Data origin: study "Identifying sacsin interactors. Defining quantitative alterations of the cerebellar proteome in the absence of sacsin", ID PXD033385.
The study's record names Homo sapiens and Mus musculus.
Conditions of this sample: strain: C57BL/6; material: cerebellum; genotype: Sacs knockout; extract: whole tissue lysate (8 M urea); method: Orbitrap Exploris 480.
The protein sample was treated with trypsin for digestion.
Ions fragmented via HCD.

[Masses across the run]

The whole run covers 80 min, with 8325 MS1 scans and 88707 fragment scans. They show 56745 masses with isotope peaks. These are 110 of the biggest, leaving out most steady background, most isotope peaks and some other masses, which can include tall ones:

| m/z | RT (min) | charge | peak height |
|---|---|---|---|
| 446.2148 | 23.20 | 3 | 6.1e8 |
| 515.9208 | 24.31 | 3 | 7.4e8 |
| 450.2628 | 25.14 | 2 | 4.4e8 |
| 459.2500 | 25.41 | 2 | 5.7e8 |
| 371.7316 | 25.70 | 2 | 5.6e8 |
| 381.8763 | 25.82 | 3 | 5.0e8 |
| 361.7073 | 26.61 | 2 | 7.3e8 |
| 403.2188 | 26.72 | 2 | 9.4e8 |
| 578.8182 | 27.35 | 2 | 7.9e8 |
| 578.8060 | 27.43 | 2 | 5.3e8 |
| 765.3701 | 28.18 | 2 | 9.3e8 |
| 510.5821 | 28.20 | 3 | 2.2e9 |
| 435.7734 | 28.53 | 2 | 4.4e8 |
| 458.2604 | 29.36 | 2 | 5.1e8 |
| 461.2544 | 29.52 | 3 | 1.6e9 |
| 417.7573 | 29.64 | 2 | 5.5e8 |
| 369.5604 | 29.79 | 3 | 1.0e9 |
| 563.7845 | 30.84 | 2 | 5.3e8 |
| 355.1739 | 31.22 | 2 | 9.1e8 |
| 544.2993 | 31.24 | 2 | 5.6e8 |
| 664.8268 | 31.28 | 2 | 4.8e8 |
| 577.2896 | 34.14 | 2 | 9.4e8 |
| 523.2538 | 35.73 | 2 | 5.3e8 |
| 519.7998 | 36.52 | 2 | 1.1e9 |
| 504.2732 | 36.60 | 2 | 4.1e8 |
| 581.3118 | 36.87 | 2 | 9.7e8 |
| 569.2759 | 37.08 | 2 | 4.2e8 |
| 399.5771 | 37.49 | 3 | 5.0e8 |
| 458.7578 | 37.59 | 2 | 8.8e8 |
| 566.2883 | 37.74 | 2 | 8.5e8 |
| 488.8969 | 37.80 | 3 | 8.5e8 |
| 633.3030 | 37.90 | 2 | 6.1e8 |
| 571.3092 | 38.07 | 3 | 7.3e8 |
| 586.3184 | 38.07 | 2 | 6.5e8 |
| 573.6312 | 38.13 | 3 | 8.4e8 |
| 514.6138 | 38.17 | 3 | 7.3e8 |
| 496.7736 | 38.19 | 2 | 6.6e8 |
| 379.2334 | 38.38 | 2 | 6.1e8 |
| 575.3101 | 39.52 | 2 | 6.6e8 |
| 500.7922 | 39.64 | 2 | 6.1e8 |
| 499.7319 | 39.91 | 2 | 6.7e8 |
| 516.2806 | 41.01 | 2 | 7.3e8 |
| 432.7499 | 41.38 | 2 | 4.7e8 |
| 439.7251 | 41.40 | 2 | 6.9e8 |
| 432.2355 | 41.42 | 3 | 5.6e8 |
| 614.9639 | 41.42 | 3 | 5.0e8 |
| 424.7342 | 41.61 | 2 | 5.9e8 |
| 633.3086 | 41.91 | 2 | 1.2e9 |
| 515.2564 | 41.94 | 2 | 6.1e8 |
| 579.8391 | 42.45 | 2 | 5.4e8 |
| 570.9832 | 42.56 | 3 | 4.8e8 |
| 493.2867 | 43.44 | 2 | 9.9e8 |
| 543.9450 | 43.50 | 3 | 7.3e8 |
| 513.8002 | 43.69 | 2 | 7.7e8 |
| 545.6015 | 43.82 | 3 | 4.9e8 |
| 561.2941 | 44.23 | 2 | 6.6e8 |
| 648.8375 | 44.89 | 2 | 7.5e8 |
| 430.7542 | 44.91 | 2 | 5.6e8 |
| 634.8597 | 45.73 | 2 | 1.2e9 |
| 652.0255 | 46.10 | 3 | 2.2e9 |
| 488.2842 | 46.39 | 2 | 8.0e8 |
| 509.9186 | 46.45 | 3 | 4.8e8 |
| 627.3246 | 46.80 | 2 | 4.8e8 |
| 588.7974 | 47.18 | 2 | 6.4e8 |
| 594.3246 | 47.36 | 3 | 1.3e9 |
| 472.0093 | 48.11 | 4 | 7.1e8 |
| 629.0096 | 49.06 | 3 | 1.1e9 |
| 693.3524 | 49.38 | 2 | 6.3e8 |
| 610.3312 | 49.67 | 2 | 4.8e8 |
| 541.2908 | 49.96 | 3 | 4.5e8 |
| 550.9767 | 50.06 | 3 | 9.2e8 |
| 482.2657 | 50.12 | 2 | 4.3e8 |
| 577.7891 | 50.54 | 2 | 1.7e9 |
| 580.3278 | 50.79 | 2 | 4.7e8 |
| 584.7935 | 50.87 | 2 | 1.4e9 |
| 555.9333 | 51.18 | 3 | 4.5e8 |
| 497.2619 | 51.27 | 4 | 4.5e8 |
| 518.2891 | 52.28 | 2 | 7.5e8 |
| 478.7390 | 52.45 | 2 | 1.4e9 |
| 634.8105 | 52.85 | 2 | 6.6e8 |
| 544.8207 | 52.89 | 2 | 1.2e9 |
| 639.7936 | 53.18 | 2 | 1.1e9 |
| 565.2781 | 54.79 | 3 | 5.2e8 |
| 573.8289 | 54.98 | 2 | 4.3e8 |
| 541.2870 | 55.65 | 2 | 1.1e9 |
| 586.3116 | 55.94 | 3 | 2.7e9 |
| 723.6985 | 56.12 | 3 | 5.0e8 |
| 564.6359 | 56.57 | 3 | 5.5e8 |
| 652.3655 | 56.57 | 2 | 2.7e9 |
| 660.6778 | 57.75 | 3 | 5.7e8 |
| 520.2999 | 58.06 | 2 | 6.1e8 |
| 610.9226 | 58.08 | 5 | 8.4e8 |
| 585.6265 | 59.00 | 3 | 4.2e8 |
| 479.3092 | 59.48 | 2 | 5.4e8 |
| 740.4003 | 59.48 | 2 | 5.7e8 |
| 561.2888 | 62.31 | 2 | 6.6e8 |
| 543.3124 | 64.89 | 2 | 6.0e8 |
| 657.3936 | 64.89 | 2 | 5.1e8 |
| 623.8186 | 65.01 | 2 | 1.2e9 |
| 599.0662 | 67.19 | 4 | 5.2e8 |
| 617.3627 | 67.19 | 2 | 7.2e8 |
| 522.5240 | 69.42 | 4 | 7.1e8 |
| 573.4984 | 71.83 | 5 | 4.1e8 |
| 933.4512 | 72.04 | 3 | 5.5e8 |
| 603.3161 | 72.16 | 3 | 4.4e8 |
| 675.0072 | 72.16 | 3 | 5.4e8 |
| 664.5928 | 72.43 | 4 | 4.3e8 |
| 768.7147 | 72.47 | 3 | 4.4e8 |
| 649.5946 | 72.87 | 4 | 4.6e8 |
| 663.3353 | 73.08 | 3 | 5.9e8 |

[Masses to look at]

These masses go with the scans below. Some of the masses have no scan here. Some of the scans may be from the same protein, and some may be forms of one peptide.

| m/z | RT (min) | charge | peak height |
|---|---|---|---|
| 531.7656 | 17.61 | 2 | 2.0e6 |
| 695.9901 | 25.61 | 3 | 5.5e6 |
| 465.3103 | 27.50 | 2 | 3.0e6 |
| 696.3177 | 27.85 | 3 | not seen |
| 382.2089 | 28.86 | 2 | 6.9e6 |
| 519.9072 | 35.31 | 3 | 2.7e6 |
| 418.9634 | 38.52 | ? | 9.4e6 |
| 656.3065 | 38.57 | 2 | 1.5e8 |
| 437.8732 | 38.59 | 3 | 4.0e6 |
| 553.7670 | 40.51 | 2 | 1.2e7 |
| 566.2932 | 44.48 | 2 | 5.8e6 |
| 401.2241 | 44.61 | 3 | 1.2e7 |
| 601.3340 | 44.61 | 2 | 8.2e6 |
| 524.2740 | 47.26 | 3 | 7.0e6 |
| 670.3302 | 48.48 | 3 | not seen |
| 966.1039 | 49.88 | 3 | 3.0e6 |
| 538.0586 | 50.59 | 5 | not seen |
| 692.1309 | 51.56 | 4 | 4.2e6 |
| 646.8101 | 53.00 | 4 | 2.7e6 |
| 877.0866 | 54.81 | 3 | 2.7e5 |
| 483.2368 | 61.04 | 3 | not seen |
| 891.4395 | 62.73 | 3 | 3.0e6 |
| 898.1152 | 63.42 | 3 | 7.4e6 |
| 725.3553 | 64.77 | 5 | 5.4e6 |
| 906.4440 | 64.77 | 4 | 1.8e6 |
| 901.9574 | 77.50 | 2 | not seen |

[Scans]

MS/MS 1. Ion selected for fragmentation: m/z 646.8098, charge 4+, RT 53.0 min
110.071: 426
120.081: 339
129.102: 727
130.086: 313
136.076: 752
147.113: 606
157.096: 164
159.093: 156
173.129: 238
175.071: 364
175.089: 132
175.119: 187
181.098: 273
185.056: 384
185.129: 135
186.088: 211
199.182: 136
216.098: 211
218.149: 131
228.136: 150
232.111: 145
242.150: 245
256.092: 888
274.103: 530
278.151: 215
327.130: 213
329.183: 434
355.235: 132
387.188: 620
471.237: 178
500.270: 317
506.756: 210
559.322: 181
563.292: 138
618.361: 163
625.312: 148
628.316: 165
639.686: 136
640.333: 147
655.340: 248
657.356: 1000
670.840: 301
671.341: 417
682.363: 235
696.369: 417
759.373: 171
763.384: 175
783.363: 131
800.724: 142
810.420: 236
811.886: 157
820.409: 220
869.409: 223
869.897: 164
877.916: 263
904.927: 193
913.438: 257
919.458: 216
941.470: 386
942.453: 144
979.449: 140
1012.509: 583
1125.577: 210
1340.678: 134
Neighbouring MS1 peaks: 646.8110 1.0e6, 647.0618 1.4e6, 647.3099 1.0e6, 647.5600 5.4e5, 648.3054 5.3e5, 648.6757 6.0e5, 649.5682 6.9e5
Plausible peptides:
1. DSALIQMADGNQSQLAMNHLNGQK, confident
Matched peaks: b3-H2O at 256.092 | y1-H2O at 129.102 | b4 at 387.188 | y1 at 147.113 | y9 at 1012.509 | b3 at 274.103 | SQL internal at 329.183 | Imm-H at 110.071 | y6 at 696.369 | y12^2 M+1 at 671.341 | y8 at 941.470 | b2-H2O at 185.056 | a2 at 175.071 | b5 at 500.270 | y1-NH3 at 130.086 | y12^2 at 670.840 | y16^2 at 877.916 | y17^2 at 913.438 | IQ internal at 242.150 | y7 at 810.420 | y16-NH3^2 at 869.409 | y15^2 at 820.409 | QS internal at 216.098 | GQ internal at 186.088 | y10 at 1125.577 | y9^2 at 506.756 | y17-NH3^2 at 904.927 | y5 at 559.322 | y8^2 at 471.237 | b7 at 759.373 | y15-NH3^2 at 811.886 | LN internal at 228.136 | y10^2 at 563.292 | AL internal at 185.129 | y12 at 1340.678 | LIQ internal at 355.235 | y14-NH3^2 at 783.363

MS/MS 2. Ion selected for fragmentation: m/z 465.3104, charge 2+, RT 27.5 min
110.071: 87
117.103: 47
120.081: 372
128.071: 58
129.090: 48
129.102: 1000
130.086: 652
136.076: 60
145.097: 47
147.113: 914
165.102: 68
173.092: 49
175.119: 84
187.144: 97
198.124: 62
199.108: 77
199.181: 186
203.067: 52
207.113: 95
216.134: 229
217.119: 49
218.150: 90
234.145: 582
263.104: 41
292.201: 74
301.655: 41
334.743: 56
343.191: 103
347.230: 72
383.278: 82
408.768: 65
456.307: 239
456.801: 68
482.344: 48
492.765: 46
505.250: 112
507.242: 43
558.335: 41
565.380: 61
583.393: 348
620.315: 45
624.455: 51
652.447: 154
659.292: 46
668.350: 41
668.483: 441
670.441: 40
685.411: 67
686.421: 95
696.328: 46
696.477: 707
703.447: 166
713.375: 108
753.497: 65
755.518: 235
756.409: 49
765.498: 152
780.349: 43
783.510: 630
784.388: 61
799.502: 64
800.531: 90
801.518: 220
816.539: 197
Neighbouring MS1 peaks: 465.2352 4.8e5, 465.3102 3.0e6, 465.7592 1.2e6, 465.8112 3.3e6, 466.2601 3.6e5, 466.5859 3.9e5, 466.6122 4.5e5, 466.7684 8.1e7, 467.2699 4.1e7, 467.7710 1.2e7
Plausible peptides:
1. IIRVTLSK, confident
Matched peaks: y1-H2O at 129.102 | y1 at 147.113 | b6 at 696.477 | y1-NH3 at 130.086 | b7 at 783.510 | y2 at 234.145 | a6 at 668.483 | b5 at 583.393 | precursor-H2O^2 at 456.307 | a7 at 755.518 | y2-H2O at 216.134 | y7 at 816.539 | a2 at 199.181 | y6 at 703.447 | b7-H2O at 765.498 | y6-NH3 at 686.421 | b3 at 383.278 | b5^2 at 292.201 | y3 at 347.230 | precursor-NH3^2 at 456.801 | y7^2 at 408.768 | y7-NH3 at 799.502 | b5-H2O at 565.380 | y2-NH3 at 217.119 | b4 at 482.344

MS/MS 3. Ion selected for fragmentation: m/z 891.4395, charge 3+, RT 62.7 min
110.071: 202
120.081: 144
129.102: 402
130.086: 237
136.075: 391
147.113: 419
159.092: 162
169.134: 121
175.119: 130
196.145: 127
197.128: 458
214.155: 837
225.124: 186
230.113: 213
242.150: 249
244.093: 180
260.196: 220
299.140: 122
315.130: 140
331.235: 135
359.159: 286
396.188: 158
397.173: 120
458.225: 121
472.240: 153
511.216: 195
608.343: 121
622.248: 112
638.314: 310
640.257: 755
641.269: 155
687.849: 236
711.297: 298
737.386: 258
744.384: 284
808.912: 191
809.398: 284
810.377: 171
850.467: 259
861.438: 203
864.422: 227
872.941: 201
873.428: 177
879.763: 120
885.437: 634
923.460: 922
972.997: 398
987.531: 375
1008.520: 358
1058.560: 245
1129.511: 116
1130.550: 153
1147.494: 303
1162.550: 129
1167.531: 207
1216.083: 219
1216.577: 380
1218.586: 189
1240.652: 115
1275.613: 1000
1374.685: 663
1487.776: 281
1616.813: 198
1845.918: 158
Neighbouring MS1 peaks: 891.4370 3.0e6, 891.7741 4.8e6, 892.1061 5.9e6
Plausible peptides:
1. QLGDNEAVTQEIVGC(cam)AHLENYALK, confident
Matched peaks: y11 at 1275.613 | y16^2 at 923.460 | a2 at 214.155 | b6-NH3 at 640.257 | y12 at 1374.685 | precursor-H2O^3 at 885.437 | y1 at 147.113 | y1-H2O at 129.102 | y17^2 at 972.997 | Imm-Y at 136.075 | y22^2 M+1 at 1216.577 | y8 at 987.531 | y18^2 at 1008.520 | y11^2 at 638.314 | b7-NH3 at 711.297 | TQE internal at 359.159 | y13^2 at 744.384 | y13 at 1487.776 | y7 at 850.467 | y6 at 737.386 | b2 at 242.150 | y9 at 1058.560 | y1-NH3 at 130.086 | y12^2 at 687.849 | y15-NH3^2 at 864.422 | y2 at 260.196 | y22^2 at 1216.083 | TQ internal at 230.113 | b11-H2O at 1167.531 | Imm-H at 110.071 | y15^2 at 872.941 | y14 at 1616.813 | b5-NH3 at 511.216 | y14^2 at 808.912 | y10 at 1218.586 | b2-NH3 at 225.124 | NE internal at 244.093 | b8-NH3 at 810.377 | b4-H2O at 396.188 | y16 at 1845.918 | TQEI internal at 472.240 | NEA internal at 315.130 | y3 at 331.235 | b21-H2O^2 at 1162.550 | VTQE internal at 458.225 | y5 at 608.343 | b4-NH3 at 397.173

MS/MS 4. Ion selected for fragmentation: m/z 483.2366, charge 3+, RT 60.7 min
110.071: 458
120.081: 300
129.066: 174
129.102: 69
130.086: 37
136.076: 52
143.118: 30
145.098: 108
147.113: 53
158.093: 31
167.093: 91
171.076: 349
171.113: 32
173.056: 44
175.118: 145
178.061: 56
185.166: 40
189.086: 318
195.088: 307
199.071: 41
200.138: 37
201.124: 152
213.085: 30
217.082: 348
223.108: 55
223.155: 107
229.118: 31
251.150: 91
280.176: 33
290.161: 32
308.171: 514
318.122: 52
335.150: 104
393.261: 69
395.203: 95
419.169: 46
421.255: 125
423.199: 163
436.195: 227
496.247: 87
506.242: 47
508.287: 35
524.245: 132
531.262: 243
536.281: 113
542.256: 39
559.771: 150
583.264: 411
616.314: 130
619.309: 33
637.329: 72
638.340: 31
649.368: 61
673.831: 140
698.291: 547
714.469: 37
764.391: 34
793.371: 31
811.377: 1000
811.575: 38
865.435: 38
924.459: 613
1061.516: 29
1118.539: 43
Plausible peptides:
1. TDLGHILDFTC(cam)R, confident
Matched peaks: y6 at 811.377 | y7 at 924.459 | y5 at 698.291 | LGH internal at 308.171 | Imm-H at 110.071 | y4 at 583.264 | b2 at 217.082 | a2 at 189.086 | GH internal at 195.088 | Imm-F at 120.081 | y8^2 at 531.262 | y3 at 436.195 | DLGH internal at 423.199 | DL-CO internal at 201.124 | y9^2 at 559.771 | y1 at 175.118 | y11^2 at 673.831 | b5 at 524.245 | y10^2 at 616.314 | LGHI internal at 421.255 | HI-CO internal at 223.155 | y2 at 335.150 | GH-CO internal at 167.093 | HI internal at 251.150 | a5 at 496.247 | b6 at 637.329 | y2-NH3 at 318.122 | y3-NH3 at 419.169 | y9 at 1118.539 | b2-H2O at 199.071 | b8 at 865.435 | LG internal at 171.113 | y6-H2O at 793.371 | DL internal at 229.118 | y1-NH3 at 158.093 | LG-CO internal at 143.118 | y8 at 1061.516

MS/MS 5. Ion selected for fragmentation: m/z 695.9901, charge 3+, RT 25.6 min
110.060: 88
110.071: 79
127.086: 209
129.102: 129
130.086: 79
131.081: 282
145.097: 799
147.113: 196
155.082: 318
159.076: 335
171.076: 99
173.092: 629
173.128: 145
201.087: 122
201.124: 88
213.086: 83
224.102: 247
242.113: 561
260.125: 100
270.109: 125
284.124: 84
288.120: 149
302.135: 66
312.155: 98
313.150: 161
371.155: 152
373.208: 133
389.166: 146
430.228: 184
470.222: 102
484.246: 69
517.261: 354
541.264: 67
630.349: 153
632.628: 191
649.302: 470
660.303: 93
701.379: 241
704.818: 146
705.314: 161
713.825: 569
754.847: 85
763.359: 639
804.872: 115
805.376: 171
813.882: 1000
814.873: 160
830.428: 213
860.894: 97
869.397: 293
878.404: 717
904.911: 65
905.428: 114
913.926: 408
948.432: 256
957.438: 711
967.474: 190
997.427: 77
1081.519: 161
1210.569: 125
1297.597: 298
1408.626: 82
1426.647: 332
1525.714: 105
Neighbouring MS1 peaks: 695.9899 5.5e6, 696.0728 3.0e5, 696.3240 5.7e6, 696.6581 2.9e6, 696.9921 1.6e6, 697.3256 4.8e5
Plausible peptides:
1. ATSAETVESENHEALSGPEK, confident
Matched peaks: y15^2 at 813.882 | a2 at 145.097 | y16^2 at 878.404 | y18^2 at 957.438 | y14^2 at 763.359 | b2 at 173.092 | y13^2 at 713.825 | b3-H2O at 242.113 | y12^2 at 649.302 | y17^2 at 913.926 | y5 at 517.261 | SA internal at 159.076 | y13 at 1426.647 | b2-H2O at 155.082 | y12 at 1297.597 | y16-H2O^2 at 869.397 | SA-CO internal at 131.081 | y18-H2O^2 at 948.432 | y7 at 701.379 | y8 at 830.428 | y1 at 147.113 | y9 at 967.474 | y4 at 430.228 | y15-NH3^2 at 805.376 | y10 at 1081.519 | y13-NH3^2 at 705.314 | b4-H2O at 313.150 | y6 at 630.349 | SGPE internal at 371.155 | SAE internal at 288.120 | y13-H2O^2 at 704.818 | TSAE internal at 389.166 | TV-CO internal at 173.128 | y3 at 373.208 | y1-H2O at 129.102 | y11 at 1210.569 | SAE-H2O internal at 270.109 | AE internal at 201.087 | y15-H2O^2 at 804.872 | y14 at 1525.714 | b3 at 260.125 | TV internal at 201.124 | y14-NH3^2 at 754.847 | GPE internal at 284.124 | y13-H2O at 1408.626 | y1-NH3 at 130.086 | Imm-H at 110.071 | y9^2 at 484.246 | y10^2 at 541.264 | AET internal at 302.135 | y17-H2O^2 at 904.911

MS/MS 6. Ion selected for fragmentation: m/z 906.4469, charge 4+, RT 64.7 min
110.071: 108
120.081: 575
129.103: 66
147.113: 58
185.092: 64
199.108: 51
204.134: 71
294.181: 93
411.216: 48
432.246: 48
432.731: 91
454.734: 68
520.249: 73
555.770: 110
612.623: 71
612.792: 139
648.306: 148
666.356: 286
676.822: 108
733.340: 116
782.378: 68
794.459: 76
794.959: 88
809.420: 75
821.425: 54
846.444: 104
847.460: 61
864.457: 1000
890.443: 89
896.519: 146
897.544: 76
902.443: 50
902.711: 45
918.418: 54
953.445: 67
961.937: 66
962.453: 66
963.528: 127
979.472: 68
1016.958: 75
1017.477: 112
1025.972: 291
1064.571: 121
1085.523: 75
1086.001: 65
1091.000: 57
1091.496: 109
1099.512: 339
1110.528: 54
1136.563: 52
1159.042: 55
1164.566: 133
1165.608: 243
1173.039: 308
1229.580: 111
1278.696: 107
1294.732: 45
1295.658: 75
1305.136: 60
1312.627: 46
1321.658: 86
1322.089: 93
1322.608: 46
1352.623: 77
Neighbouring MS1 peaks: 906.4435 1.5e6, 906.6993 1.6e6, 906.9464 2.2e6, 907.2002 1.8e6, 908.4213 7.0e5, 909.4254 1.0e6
Plausible peptides:
1. HDREGLLSMANAGPNTNGSQFFITTVPTPHLDGK, confident
Matched peaks: y8 at 864.457 | Imm-F at 120.081 | b21^2 at 1099.512 | b22^2 at 1173.039 | b20^2 at 1025.972 | y6 at 666.356 | y11 at 1165.608 | b12^2 at 648.306 | b11^2 at 612.792 | y22^2 at 1164.566 | y9 at 963.528 | y10 at 1064.571 | b21^3 at 733.340 | b23^2 at 1229.580 | b10^2 at 555.770 | b21-NH3^2 M+1 at 1091.496 | Imm-H at 110.071 | b13^2 at 676.822 | y12 at 1278.696 | y8-H2O at 846.444 | y8^2 at 432.731 | b8-H2O at 890.443 | b13 at 1352.623 | b20-H2O^2 at 1016.958 | b9^2 at 520.249 | b18^3 at 612.623 | y2 at 204.134 | b15^2 at 782.378 | b8^2 at 454.734 | b19-NH3^2 at 953.445 | y1-H2O at 129.103 | b19^2 at 961.937 | y1 at 147.113 | b21-NH3^2 at 1091.000 | b7 at 821.425 | b18^2 at 918.418 | b10 at 1110.528 | PT internal at 199.108 | b7^2 at 411.216 | y4 at 432.246

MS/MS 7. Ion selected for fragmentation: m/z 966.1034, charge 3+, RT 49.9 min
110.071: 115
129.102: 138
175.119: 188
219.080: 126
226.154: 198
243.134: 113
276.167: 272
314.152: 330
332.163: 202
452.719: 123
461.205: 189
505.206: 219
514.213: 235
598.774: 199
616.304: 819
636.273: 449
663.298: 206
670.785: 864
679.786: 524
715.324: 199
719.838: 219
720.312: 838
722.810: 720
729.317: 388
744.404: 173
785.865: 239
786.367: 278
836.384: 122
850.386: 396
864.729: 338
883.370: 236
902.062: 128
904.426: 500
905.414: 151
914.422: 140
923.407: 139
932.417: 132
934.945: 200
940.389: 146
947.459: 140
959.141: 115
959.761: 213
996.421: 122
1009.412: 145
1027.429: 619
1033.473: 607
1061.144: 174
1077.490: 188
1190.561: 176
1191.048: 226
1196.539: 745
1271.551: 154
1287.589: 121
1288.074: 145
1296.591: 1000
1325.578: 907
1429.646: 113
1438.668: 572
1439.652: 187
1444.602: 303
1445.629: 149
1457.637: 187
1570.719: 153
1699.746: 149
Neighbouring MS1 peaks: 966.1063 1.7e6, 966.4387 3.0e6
Plausible peptides:
1. RDHC(cam)QWGSPFSVIEYEC(cam)KPNETR with an M+1 precursor, confident
Matched peaks: y10 at 1325.578 | b11-H2O^2 at 670.785 | b12-H2O^2 at 720.312 | y5 at 616.304 | y9 at 1196.539 | b8 at 1027.429 | y8 at 1033.473 | y11 at 1438.668 | b11^2 at 679.786 | y7 at 904.426 | b10^2 at 636.273 | b14^2 at 850.386 | b12^2 at 729.317 | SPF-H2O internal at 314.152 | b13^2 M+1 at 786.367 | y2 at 276.167 | b13^2 at 785.865 | b6 at 883.370 | b8^2 at 514.213 | y11^2 at 719.838 | b8-H2O^2 at 505.206 | precursor-H2O^3 at 959.761 | y10^2 at 663.298 | SPF internal at 332.163 | y15^2 at 934.945 | y9^2 at 598.774 | KP internal at 226.154 | y1 at 175.119 | b12 at 1457.637 | y6 at 744.404 | b10 at 1271.551 | b13 at 1570.719 | b14 at 1699.746 | b7 at 940.389 | b8-H2O at 1009.412 | b15-NH3^2 at 923.407 | y7^2 at 452.719 | Imm-H at 110.071 | IE internal at 243.134 | a12 at 1429.646

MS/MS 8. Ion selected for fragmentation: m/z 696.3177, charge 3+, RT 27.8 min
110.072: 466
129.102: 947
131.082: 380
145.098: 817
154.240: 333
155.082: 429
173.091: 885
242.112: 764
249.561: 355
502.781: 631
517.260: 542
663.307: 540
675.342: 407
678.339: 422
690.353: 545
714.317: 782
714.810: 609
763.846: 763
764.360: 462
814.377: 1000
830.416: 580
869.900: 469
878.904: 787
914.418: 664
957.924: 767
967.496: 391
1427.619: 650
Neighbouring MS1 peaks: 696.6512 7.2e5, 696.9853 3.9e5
Compared with scan 5, the neutral mass is about 0.98 Da heavier. Shared peaks include that scan's b2, y5, y8 and y9. Moved by the same mass, divided by the ion's charge: scan 5's y13 to 1427.619, y13^2 to 714.317, y14^2 to 763.846, y15^2 to 814.377, y16^2 to 878.904.
Plausible peptides:
1. ATSAETVESEN(deam)HEALSGPEK, fairly confident
Matched peaks: y15^2 at 814.377 | y1-H2O at 129.102 | b2 at 173.091 | a2 at 145.098 | y16^2 at 878.904 | y13^2 at 714.317 | y18^2 at 957.924 | b3-H2O at 242.112 | y14^2 at 763.846 | y17^2 at 914.418 | y13 at 1427.619 | y8 at 830.416 | y5 at 517.260 | y16-H2O^2 at 869.900 | Imm-H at 110.072 | b2-H2O at 155.082 | y9 at 967.496

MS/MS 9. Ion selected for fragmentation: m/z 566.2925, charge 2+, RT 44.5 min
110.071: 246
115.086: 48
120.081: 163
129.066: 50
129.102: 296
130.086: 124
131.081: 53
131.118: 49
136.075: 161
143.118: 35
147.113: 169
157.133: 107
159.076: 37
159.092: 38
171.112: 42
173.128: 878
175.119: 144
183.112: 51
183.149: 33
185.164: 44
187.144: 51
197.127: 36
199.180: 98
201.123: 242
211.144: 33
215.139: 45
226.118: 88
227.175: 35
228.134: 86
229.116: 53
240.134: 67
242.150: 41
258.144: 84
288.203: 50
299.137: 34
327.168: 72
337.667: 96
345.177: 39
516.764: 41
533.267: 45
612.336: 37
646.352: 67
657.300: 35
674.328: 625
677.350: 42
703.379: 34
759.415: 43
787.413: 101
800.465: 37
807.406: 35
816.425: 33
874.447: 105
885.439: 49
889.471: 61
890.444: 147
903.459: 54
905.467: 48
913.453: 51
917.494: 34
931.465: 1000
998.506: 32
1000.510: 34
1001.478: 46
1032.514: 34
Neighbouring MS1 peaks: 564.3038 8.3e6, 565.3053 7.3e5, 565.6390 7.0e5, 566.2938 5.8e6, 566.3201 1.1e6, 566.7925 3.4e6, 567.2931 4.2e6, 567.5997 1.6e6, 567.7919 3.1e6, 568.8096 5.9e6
Plausible peptides:
1. SIGSLPC(cam)LER, confident
Matched peaks: y8 at 931.465 | a2 at 173.128 | y5 at 674.328 | b2 at 201.123 | y1 at 175.119 | y7 at 874.447 | y6 at 787.413 | y5^2 at 337.667 | b3 at 258.144 | b4-H2O at 327.168 | b3-H2O at 240.134 | y8-H2O at 913.453 | b2-H2O at 183.112 | IG internal at 171.112 | b4 at 345.177 | IG-CO internal at 143.118 | y5-NH3 at 657.300 | LP internal at 211.144 | LP-CO internal at 183.149

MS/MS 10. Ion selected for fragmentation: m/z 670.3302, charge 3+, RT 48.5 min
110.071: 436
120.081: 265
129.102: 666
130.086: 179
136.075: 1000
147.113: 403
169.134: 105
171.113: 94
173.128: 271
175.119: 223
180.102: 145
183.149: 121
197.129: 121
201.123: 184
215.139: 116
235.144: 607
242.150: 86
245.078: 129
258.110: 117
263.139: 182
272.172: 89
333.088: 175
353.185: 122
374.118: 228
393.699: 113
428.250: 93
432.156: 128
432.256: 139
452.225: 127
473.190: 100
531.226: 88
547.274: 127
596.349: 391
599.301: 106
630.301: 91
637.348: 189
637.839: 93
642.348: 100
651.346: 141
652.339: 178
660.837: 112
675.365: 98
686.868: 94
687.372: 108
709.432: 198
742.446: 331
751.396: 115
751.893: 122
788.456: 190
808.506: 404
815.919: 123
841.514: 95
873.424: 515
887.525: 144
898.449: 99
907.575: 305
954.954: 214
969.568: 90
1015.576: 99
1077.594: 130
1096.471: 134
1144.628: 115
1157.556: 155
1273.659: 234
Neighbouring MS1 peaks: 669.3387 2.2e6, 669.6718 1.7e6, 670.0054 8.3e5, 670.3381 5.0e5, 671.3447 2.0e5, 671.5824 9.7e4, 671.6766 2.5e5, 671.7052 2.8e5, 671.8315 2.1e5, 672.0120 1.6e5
Plausible peptides:
1. VYDEEVEEQVLKAEAEK with an M+1 precursor, confident
Matched peaks: Imm-Y at 136.075 | y1-H2O at 129.102 | a2 at 235.144 | y15^2 at 873.424 | y1 at 147.113 | y11 at 1273.659 | DEE internal at 374.118 | y16^2 at 954.954 | y7 at 788.456 | y11^2 at 637.348 | b2 at 263.139 | y1-NH3 at 130.086 | y8 at 887.525 | y5 at 547.274 | y14^2 at 815.919 | y13^2 M+1 at 751.893 | y10 at 1144.628 | y13^2 at 751.396 | y12^2 M+1 at 687.372 | DEEV internal at 473.190 | y9 at 1015.576 | y6 at 675.365 | y12^2 at 686.868

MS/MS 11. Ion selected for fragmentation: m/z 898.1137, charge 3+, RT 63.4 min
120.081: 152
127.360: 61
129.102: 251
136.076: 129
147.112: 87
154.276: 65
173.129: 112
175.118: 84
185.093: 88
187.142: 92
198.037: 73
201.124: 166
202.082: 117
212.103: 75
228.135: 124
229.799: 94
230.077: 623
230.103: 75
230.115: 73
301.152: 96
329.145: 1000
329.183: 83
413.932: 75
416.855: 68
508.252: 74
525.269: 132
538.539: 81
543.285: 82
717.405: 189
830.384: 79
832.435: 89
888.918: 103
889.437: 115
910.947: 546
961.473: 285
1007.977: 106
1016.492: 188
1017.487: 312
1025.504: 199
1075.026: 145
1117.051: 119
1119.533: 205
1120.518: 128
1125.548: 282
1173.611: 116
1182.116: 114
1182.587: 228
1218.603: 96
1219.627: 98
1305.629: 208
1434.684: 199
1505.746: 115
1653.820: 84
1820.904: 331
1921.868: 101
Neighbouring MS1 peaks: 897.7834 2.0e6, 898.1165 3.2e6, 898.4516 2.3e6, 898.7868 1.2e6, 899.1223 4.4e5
Plausible peptides:
1. NDVITVQTPAFAESVTEGDVRWEK with an M+1 precursor, fairly confident
Matched peaks: b3 at 329.145 | b2 at 230.077 | y16^2 at 910.947 | y16 at 1820.904 | y17^2 at 961.473 | y20^2 at 1125.548 | y1-H2O at 129.102 | y11 at 1305.629 | y9 at 1119.533 | y12 at 1434.684 | y18^2 at 1025.504 | y5 at 717.405 | y18-H2O^2 at 1016.492 | TV internal at 201.124 | Imm-F at 120.081 | y19^2 at 1075.026 | b5-H2O at 525.269 | VQ internal at 228.135 | y20-NH3^2 at 1117.051 | a2 at 202.082 | y7 at 889.437 | y13 at 1505.746 | y21^2 at 1182.116 | TV-CO internal at 173.129 | a3 at 301.152 | y10 at 1218.603 | y6 at 832.435 | y1 at 147.112 | TVQ internal at 329.183 | b5 at 543.285 | QT-H2O internal at 212.103 | QT internal at 230.115

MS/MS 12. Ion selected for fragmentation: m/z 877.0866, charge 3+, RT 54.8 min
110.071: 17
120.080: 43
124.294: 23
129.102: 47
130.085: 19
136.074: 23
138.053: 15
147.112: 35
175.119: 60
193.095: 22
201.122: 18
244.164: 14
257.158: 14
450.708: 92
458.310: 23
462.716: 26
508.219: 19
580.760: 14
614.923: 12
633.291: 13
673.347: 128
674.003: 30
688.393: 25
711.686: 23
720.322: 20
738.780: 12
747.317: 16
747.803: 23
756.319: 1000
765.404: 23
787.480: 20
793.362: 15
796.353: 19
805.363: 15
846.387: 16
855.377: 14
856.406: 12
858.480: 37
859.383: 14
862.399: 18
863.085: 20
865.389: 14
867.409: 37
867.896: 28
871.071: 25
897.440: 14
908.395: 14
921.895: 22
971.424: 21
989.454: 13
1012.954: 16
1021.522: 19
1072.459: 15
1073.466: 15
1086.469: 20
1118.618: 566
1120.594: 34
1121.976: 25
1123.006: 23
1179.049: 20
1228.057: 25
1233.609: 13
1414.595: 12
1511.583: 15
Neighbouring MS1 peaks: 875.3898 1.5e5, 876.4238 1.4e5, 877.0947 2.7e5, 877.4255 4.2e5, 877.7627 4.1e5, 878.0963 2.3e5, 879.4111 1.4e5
Plausible peptides:
1. GYFEDRRPSANCDPYAVTEAIVR, fairly confident
Matched peaks: b13^2 at 756.319 | y10 at 1118.618 | y1 at 175.119 | Imm-F at 120.080 | b7^2 at 462.716 | b20^2 at 1121.976 | precursor-H2O^3 at 871.071 | b22^2 at 1228.057 | y6 at 688.393 | Imm-Y at 136.074 | b13-NH3^2 at 747.803 | y4 at 458.310 | a2 at 193.095 | b16^2 at 921.895 | b17^2 at 971.424 | b19^2 at 1086.469 | y7 at 787.480 | VT internal at 201.122 | b18-H2O^2 at 1012.954 | b13-H2O^2 at 747.317 | y2-NH3 at 257.158

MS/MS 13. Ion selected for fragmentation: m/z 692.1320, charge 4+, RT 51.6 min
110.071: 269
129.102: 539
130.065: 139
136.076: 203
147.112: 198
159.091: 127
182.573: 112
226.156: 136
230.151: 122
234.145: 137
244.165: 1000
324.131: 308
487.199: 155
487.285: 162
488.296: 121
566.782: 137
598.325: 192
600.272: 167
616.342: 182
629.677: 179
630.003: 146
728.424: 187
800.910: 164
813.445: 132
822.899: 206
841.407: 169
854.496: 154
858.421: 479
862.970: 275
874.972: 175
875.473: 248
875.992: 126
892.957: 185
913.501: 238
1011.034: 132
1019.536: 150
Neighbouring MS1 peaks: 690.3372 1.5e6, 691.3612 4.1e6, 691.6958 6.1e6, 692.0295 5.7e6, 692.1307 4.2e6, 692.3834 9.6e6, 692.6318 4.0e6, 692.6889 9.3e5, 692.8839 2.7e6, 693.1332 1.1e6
Plausible peptides:
1. KLGLVGWVQNTDRGTVQGQLQGPVSK, fairly confident
Matched peaks: y1-H2O at 129.102 | b16^2 at 862.970 | y9 at 913.501 | y1 at 147.112 | y6-NH3 at 598.325 | y7 at 728.424 | y17^2 at 892.957 | y5 at 487.285 | b19^2 at 1019.536 | y2 at 234.145 | b19-NH3^2 at 1011.034 | b15^2 at 813.445 | Imm-W at 159.091

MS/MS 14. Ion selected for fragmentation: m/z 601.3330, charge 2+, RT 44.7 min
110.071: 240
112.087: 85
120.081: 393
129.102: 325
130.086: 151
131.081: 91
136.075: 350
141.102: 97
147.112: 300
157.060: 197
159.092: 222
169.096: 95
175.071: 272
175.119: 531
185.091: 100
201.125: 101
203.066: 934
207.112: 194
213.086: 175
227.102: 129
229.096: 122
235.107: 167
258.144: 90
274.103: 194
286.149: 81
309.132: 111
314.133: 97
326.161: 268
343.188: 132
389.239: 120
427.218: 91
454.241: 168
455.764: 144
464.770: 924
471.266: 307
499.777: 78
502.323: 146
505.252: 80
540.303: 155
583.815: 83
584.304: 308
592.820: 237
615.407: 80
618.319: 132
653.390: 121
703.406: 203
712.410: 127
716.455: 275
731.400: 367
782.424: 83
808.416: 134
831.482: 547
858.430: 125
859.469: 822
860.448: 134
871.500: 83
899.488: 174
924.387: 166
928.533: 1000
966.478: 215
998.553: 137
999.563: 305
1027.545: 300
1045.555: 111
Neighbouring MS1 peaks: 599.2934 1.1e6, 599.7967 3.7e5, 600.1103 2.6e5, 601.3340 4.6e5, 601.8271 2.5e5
Plausible peptides:
1. WRFQIPAQR, confident
Matched peaks: y7 at 859.469 | y1 at 175.119 | Imm-F at 120.081 | b5 at 731.400 | y4 at 471.266 | b8 at 1027.545 | b2-NH3 at 326.161 | precursor-NH3^2 at 592.820 | Imm-W at 159.092 | a5 at 703.406 | b7 at 899.488 | y4-NH3 at 454.241 | y8-NH3 at 998.553 | b4 at 618.319 | b2 at 343.188 | y6 at 712.410 | Imm-R-NH3 at 112.087 | y2-NH3 at 286.149 | y8-NH3^2 at 499.777
Further peaks fit a co-eluting peptide: SDAPDTLLLEK, charge 2, m/z 601.32; its peaks: y1 at 147.112 | b2 at 203.066 | b3 at 274.103 | y3 at 389.239 | y4 at 502.323 | y5 at 615.407 | y6 at 716.455 | y7 at 831.482 | y8 at 928.533

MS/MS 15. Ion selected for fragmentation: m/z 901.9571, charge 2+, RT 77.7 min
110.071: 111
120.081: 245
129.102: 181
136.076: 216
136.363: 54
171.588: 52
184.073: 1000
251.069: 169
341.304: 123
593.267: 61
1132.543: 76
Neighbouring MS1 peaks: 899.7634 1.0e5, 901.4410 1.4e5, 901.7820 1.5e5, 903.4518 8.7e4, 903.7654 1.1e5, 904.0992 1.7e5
Plausible peptides:
1. KVFGAAPAGMWTM(ox)LGIH, doubtful
2. KVFGAAPAGM(ox)WTMLGIH, doubtful
Too few site-determining ions to place the modification firmly.
Matched peaks for the first candidate: Imm-F at 120.081 | Imm-H at 110.071 | y10 at 1132.543

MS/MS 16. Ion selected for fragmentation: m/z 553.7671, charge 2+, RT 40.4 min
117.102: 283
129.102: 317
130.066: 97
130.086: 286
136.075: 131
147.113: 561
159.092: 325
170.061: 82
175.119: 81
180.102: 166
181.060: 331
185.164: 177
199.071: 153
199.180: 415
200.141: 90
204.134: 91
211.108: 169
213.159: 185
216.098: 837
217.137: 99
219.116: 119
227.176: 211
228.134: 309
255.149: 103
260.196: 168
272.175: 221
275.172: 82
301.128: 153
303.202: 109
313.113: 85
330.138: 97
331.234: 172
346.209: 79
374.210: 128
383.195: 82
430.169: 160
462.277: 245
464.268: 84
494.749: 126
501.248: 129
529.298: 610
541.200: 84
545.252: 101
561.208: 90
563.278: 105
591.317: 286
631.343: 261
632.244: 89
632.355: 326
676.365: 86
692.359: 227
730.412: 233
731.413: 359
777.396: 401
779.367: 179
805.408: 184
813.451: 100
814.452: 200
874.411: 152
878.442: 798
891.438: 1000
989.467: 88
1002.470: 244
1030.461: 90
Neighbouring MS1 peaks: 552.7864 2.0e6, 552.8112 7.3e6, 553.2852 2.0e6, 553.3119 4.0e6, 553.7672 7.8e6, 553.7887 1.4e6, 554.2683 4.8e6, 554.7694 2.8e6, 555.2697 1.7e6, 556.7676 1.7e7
Plausible peptides:
1. SQNWEMAIK, confident
Matched peaks: y7 at 891.438 | b2 at 216.098 | y1 at 147.113 | y6 at 777.396 | Imm-W at 159.092 | y1-H2O at 129.102 | y5 at 591.317 | y1-NH3 at 130.086 | y4 at 462.277 | y8-NH3 at 1002.470 | y3 at 331.234 | y2 at 260.196 | NWE internal at 430.169 | b2-NH3 at 199.071 | y7-NH3 at 874.411 | y8-H2O^2 at 501.248 | precursor-NH3^2 at 545.252 | b3 at 330.138 | NWEM internal at 561.208 | b3-NH3 at 313.113

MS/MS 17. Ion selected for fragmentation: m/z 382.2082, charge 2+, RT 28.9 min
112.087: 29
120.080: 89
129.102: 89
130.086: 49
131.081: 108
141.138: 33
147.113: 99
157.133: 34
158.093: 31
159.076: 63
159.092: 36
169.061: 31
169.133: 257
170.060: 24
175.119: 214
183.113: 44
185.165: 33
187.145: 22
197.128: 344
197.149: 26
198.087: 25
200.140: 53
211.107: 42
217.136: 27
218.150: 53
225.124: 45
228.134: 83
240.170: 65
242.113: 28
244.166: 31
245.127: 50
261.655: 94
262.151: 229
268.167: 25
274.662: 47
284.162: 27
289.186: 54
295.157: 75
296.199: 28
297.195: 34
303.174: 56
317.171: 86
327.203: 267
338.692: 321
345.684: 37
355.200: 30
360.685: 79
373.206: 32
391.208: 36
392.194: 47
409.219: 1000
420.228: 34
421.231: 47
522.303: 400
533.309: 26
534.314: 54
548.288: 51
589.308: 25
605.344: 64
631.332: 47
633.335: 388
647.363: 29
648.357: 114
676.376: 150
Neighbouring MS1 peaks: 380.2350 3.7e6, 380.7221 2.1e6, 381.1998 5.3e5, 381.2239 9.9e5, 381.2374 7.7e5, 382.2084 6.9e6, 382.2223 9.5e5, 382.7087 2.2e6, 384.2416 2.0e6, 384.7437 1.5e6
Plausible peptides:
1. SAT(-h2o)LFSR, fairly confident
Matched peaks: y3 at 409.219 | y4 at 522.303 | T(-h2o)L internal at 197.128 | y6^2 at 338.692 | a4 at 327.203 | T(-h2o)L-CO internal at 169.133 | y2 at 262.151 | y1 at 175.119 | y6 at 676.376 | a2 at 131.081 | y4^2 at 261.655 | Imm-F at 120.080 | y5 at 605.344 | b2 at 159.076 | y5^2 at 303.174 | y2-NH3 at 245.127 | y3-NH3 at 392.194 | y3-H2O at 391.208 | precursor-H2O^2 at 373.206 | y1-NH3 at 158.093 | b4 at 355.200 | Imm-R-NH3 at 112.087 | b3 at 242.113 | AT(-h2o)L internal at 268.167

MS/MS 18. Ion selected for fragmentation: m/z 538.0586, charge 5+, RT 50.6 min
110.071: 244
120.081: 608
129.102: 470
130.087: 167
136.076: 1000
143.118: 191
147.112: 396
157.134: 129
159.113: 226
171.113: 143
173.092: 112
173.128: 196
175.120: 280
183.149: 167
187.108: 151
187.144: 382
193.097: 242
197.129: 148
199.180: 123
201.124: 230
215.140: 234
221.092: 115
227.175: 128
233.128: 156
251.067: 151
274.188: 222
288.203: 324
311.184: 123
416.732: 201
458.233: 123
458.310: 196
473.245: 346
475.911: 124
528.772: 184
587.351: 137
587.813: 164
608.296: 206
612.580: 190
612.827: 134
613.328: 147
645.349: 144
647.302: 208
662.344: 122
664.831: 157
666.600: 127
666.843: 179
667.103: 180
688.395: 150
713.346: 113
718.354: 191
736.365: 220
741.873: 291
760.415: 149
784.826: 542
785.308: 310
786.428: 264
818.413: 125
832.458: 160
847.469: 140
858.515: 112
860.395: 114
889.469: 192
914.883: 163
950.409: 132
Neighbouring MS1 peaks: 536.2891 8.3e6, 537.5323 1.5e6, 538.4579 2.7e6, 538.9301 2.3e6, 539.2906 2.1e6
Compared with scan 12, the neutral mass is about 57.02 Da heavier. Recurring here: scan 12's y1, y4 and y6. Shifted by that mass, divided by the ion's charge: scan 12's b13^2 to 784.826, b16^2 to 950.409.
Plausible peptides:
1. GYFEDRRPSANC(cam)DPYAVTEAIVR, fairly confident
Matched peaks: Imm-Y at 136.076 | Imm-F at 120.081 | b13^2 at 784.826 | y1 at 175.120 | a2 at 193.097 | y2 at 274.188 | b11^2 at 647.302 | y4 at 458.310 | b15^2 at 914.883 | y6 at 688.395 | y5 at 587.351 | b16^2 at 950.409 | b2 at 221.092 | y8 at 858.515

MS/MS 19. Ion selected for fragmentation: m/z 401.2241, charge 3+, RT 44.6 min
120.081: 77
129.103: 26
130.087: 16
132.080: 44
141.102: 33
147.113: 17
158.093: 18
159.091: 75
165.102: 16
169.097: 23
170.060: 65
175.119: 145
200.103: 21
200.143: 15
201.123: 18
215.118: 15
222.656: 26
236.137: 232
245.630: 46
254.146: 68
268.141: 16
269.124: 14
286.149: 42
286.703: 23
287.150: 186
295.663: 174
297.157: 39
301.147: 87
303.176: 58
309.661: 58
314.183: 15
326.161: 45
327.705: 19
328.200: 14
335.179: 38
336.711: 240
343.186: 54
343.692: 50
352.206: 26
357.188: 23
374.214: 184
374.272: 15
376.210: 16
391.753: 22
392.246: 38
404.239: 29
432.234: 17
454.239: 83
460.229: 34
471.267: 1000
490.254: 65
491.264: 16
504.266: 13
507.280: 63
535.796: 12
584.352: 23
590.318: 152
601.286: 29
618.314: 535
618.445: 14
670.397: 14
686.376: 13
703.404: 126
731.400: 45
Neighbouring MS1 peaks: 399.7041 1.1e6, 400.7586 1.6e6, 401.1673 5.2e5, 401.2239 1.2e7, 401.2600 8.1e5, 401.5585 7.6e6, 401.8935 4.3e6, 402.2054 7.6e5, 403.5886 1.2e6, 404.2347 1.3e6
Same neutral mass as scan 14, at another charge and at about the same time. Shared peaks include that scan's b2, b4, b5, y1 and y4.
Plausible peptides:
1. WRFQIPAQR, confident
Matched peaks: y4 at 471.267 | b4 at 618.314 | y4^2 at 236.137 | y3 at 374.214 | a4 at 590.318 | y1 at 175.119 | a5 at 703.404 | b4-NH3^2 at 301.147 | y4-NH3 at 454.239 | Imm-F at 120.081 | Imm-W at 159.091 | b3 at 490.254 | b4^2 at 309.661 | y2 at 303.176 | b2 at 343.186 | b3^2 at 245.630 | b5 at 731.400 | b2-NH3 at 326.161 | y2-NH3 at 286.149 | PAQ internal at 297.157 | PA-CO internal at 141.102 | b4-NH3 at 601.286 | y5 at 584.352 | y3-NH3 at 357.188 | PA internal at 169.097 | AQ internal at 200.103 | y1-NH3 at 158.093 | RFQ internal at 432.234

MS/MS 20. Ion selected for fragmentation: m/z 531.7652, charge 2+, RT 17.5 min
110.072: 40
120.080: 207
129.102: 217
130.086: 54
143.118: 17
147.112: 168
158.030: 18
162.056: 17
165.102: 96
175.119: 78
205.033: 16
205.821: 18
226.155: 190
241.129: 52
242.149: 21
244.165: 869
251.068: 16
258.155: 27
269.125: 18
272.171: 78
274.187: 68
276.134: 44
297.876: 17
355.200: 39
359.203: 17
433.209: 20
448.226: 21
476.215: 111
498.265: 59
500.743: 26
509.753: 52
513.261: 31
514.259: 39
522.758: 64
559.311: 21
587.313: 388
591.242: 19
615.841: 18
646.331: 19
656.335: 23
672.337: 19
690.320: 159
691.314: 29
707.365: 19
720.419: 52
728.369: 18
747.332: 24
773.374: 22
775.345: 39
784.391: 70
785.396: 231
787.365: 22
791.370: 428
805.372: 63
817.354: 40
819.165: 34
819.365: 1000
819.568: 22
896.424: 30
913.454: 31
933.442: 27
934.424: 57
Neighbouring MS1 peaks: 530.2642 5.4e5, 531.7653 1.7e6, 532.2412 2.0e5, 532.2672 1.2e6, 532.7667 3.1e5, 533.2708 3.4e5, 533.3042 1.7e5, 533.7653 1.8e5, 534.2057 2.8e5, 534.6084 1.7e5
Plausible peptides:
1. TRTLDCEPK, confident
Matched peaks: b7 at 819.365 | y2 at 244.165 | a7 at 791.370 | b5 at 587.313 | y1-H2O at 129.102 | y2-H2O at 226.155 | y1 at 147.112 | b6 at 690.320 | y4 at 476.215 | precursor-H2O^2 at 522.758 | y7 at 805.372 | y1-NH3 at 130.086 | b2-NH3 at 241.129 | y3-H2O at 355.200 | b2 at 258.155 | y7-H2O at 787.365 | y5 at 591.242 | b3 at 359.203

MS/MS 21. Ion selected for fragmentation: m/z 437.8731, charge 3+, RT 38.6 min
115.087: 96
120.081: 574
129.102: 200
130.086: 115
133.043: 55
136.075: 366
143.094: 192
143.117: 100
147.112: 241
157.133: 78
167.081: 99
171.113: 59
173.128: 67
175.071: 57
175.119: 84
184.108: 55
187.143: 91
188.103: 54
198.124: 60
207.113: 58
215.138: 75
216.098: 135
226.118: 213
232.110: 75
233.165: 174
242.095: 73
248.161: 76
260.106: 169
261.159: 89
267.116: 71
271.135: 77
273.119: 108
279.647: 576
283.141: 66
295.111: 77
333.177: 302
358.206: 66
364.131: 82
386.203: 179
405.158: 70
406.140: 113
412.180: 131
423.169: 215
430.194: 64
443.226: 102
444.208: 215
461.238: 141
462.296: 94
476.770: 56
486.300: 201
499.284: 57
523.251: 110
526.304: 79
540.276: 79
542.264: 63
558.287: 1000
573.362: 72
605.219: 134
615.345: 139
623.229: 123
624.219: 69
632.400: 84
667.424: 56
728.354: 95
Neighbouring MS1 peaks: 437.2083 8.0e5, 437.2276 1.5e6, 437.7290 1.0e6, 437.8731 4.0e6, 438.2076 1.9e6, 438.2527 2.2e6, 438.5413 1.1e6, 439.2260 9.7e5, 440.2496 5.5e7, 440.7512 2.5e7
Plausible peptides:
1. QMYMSLPQGEK, confident
Matched peaks: y5 at 558.287 | y5^2 at 279.647 | Imm-Y at 136.075 | y3 at 333.177 | y1 at 147.112 | b3 at 423.169 | y4-NH3 at 444.208 | PQ internal at 226.118 | y1-H2O at 129.102 | b2 at 260.106 | y4 at 461.238 | PQGE internal at 412.180 | b5-H2O at 623.229 | y1-NH3 at 130.086 | b3-NH3 at 406.140 | y4-H2O at 443.226 | y5-H2O at 540.276 | MY internal at 295.111 | y5-NH3^2 at 271.135 | a2 at 232.110 | b2-H2O at 242.095 | MY-CO internal at 267.116 | b3-H2O at 405.158 | b5-NH3 at 624.219 | PQG internal at 283.141 | PQ-CO internal at 198.124

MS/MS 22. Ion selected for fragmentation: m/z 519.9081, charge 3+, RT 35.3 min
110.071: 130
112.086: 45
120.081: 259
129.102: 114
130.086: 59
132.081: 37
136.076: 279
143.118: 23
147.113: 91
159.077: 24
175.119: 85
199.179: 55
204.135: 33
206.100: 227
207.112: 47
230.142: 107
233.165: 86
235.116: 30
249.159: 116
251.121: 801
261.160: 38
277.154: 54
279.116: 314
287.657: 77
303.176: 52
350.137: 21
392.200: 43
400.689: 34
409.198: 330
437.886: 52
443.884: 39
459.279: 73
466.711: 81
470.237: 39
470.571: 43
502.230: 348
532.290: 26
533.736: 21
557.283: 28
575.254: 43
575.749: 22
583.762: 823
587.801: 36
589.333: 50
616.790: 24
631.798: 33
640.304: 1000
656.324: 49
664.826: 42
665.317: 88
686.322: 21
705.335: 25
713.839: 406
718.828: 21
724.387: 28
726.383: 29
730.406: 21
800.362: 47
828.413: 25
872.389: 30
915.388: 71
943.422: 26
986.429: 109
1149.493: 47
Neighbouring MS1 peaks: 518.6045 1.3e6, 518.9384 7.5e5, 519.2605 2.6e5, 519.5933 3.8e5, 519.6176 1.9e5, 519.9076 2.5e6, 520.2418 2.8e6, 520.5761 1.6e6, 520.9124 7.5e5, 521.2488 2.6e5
Plausible peptides:
1. MFLYADNEDRAGR, confident
Matched peaks: y11^2 at 640.304 | y10^2 at 583.762 | a2 at 251.121 | y12^2 at 713.839 | y9^2 at 502.230 | y7^2 at 409.198 | b2 at 279.116 | Imm-Y at 136.076 | Imm-F at 120.081 | LY-CO internal at 249.159 | y9-NH3 at 986.429 | y4^2 at 230.142 | FL-CO internal at 233.165 | y1 at 175.119 | y8^2 at 466.711 | y5^2 at 287.657 | y4 at 459.279 | y8-NH3 at 915.388 | LY internal at 277.154 | y3 at 303.176 | y10-NH3 at 1149.493 | y7-NH3 at 800.362 | Imm-R-NH3 at 112.086 | y10-NH3^2 at 575.254 | b3 at 392.200 | FL internal at 261.160 | y7-NH3^2 at 400.689 | y5-NH3 at 557.283 | y6-NH3 at 686.322 | YAD internal at 350.137

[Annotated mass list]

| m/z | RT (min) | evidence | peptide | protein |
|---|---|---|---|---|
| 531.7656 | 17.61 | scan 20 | TRTLDCEPK | Glul |
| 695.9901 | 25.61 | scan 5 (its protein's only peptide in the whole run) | ATSAETVESENHEALSGPEK | Mindy1 (rests on one peptide) |
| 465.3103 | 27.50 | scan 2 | IIRVTLSK | Ptbp2 |
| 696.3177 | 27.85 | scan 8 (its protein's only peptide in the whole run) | ATSAETVESEN(deam)HEALSGPEK | Mindy1 (rests on one peptide) |
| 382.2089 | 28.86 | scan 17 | SAT(-h2o)LFSR | Acly |
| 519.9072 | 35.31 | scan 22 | MFLYADNEDRAGR | Vta1 |
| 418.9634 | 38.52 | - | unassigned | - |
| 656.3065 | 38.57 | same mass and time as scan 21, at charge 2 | QMYMSLPQGEK | Glul |
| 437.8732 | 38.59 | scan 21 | QMYMSLPQGEK | Glul |
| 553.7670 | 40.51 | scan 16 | SQNWEMAIK | Ppid |
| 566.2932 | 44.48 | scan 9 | SIGSLPC(cam)LER | Nisch |
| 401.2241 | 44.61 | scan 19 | WRFQIPAQR | Phyhip |
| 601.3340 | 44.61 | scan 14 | WRFQIPAQR | Phyhip |
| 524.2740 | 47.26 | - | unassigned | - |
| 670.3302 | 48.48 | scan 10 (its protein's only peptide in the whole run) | VYDEEVEEQVLKAEAEK with an M+1 precursor | Washc2 (rests on one peptide) |
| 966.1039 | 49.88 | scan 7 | RDHC(cam)QWGSPFSVIEYEC(cam)KPNETR with an M+1 precursor | Cnrip1 |
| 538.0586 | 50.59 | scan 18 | GYFEDRRPSANC(cam)DPYAVTEAIVR | Glul |
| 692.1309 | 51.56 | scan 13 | KLGLVGWVQNTDRGTVQGQLQGPVSK | Acyp1 |
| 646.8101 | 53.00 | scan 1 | DSALIQMADGNQSQLAMNHLNGQK | Ptbp2 |
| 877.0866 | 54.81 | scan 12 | GYFEDRRPSANCDPYAVTEAIVR | Glul |
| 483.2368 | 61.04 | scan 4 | TDLGHILDFTC(cam)R | Nisch |
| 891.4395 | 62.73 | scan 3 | QLGDNEAVTQEIVGC(cam)AHLENYALK | Vta1 |
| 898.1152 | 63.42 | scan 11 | NDVITVQTPAFAESVTEGDVRWEK with an M+1 precursor | Dlst |
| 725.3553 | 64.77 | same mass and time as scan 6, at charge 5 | HDREGLLSMANAGPNTNGSQFFITTVPTPHLDGK | Ppid |
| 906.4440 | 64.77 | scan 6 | HDREGLLSMANAGPNTNGSQFFITTVPTPHLDGK | Ppid |
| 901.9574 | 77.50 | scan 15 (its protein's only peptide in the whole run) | KVFGAAPAGMWTM(ox)LGIH (only a guess) | Dpp6, if the peptide is right (rests on one peptide) |

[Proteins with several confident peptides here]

- Scans 1 and 2: 2 peptides of Polypyrimidine tract-binding protein 2 (Ptbp2, Q91Z31). These scans cover residues 376-399 and 404-411 of its 531 residues.
- Scans 3 and 22: 2 peptides of Vacuolar protein sorting-associated protein VTA1 homolog (Vta1, Q9CR26). These scans cover residues 73-109 of its 309 residues.
- Scans 4 and 9: 2 peptides of Nischarin (Nisch, Q80TM9). These scans cover residues 176-187 and 399-408 of its 1593 residues.
- Scans 6 and 16: 2 peptides of Peptidyl-prolyl cis-trans isomerase D (Ppid, Q9CR16). These scans cover residues 112-145 and 236-244 of its 370 residues.
- Scans 12, 18, 20 and 21: 3 peptides of Glutamine synthetase (Glul, P15105). These scans cover residues 15-25, 44-52 and 335-357 of its 373 residues.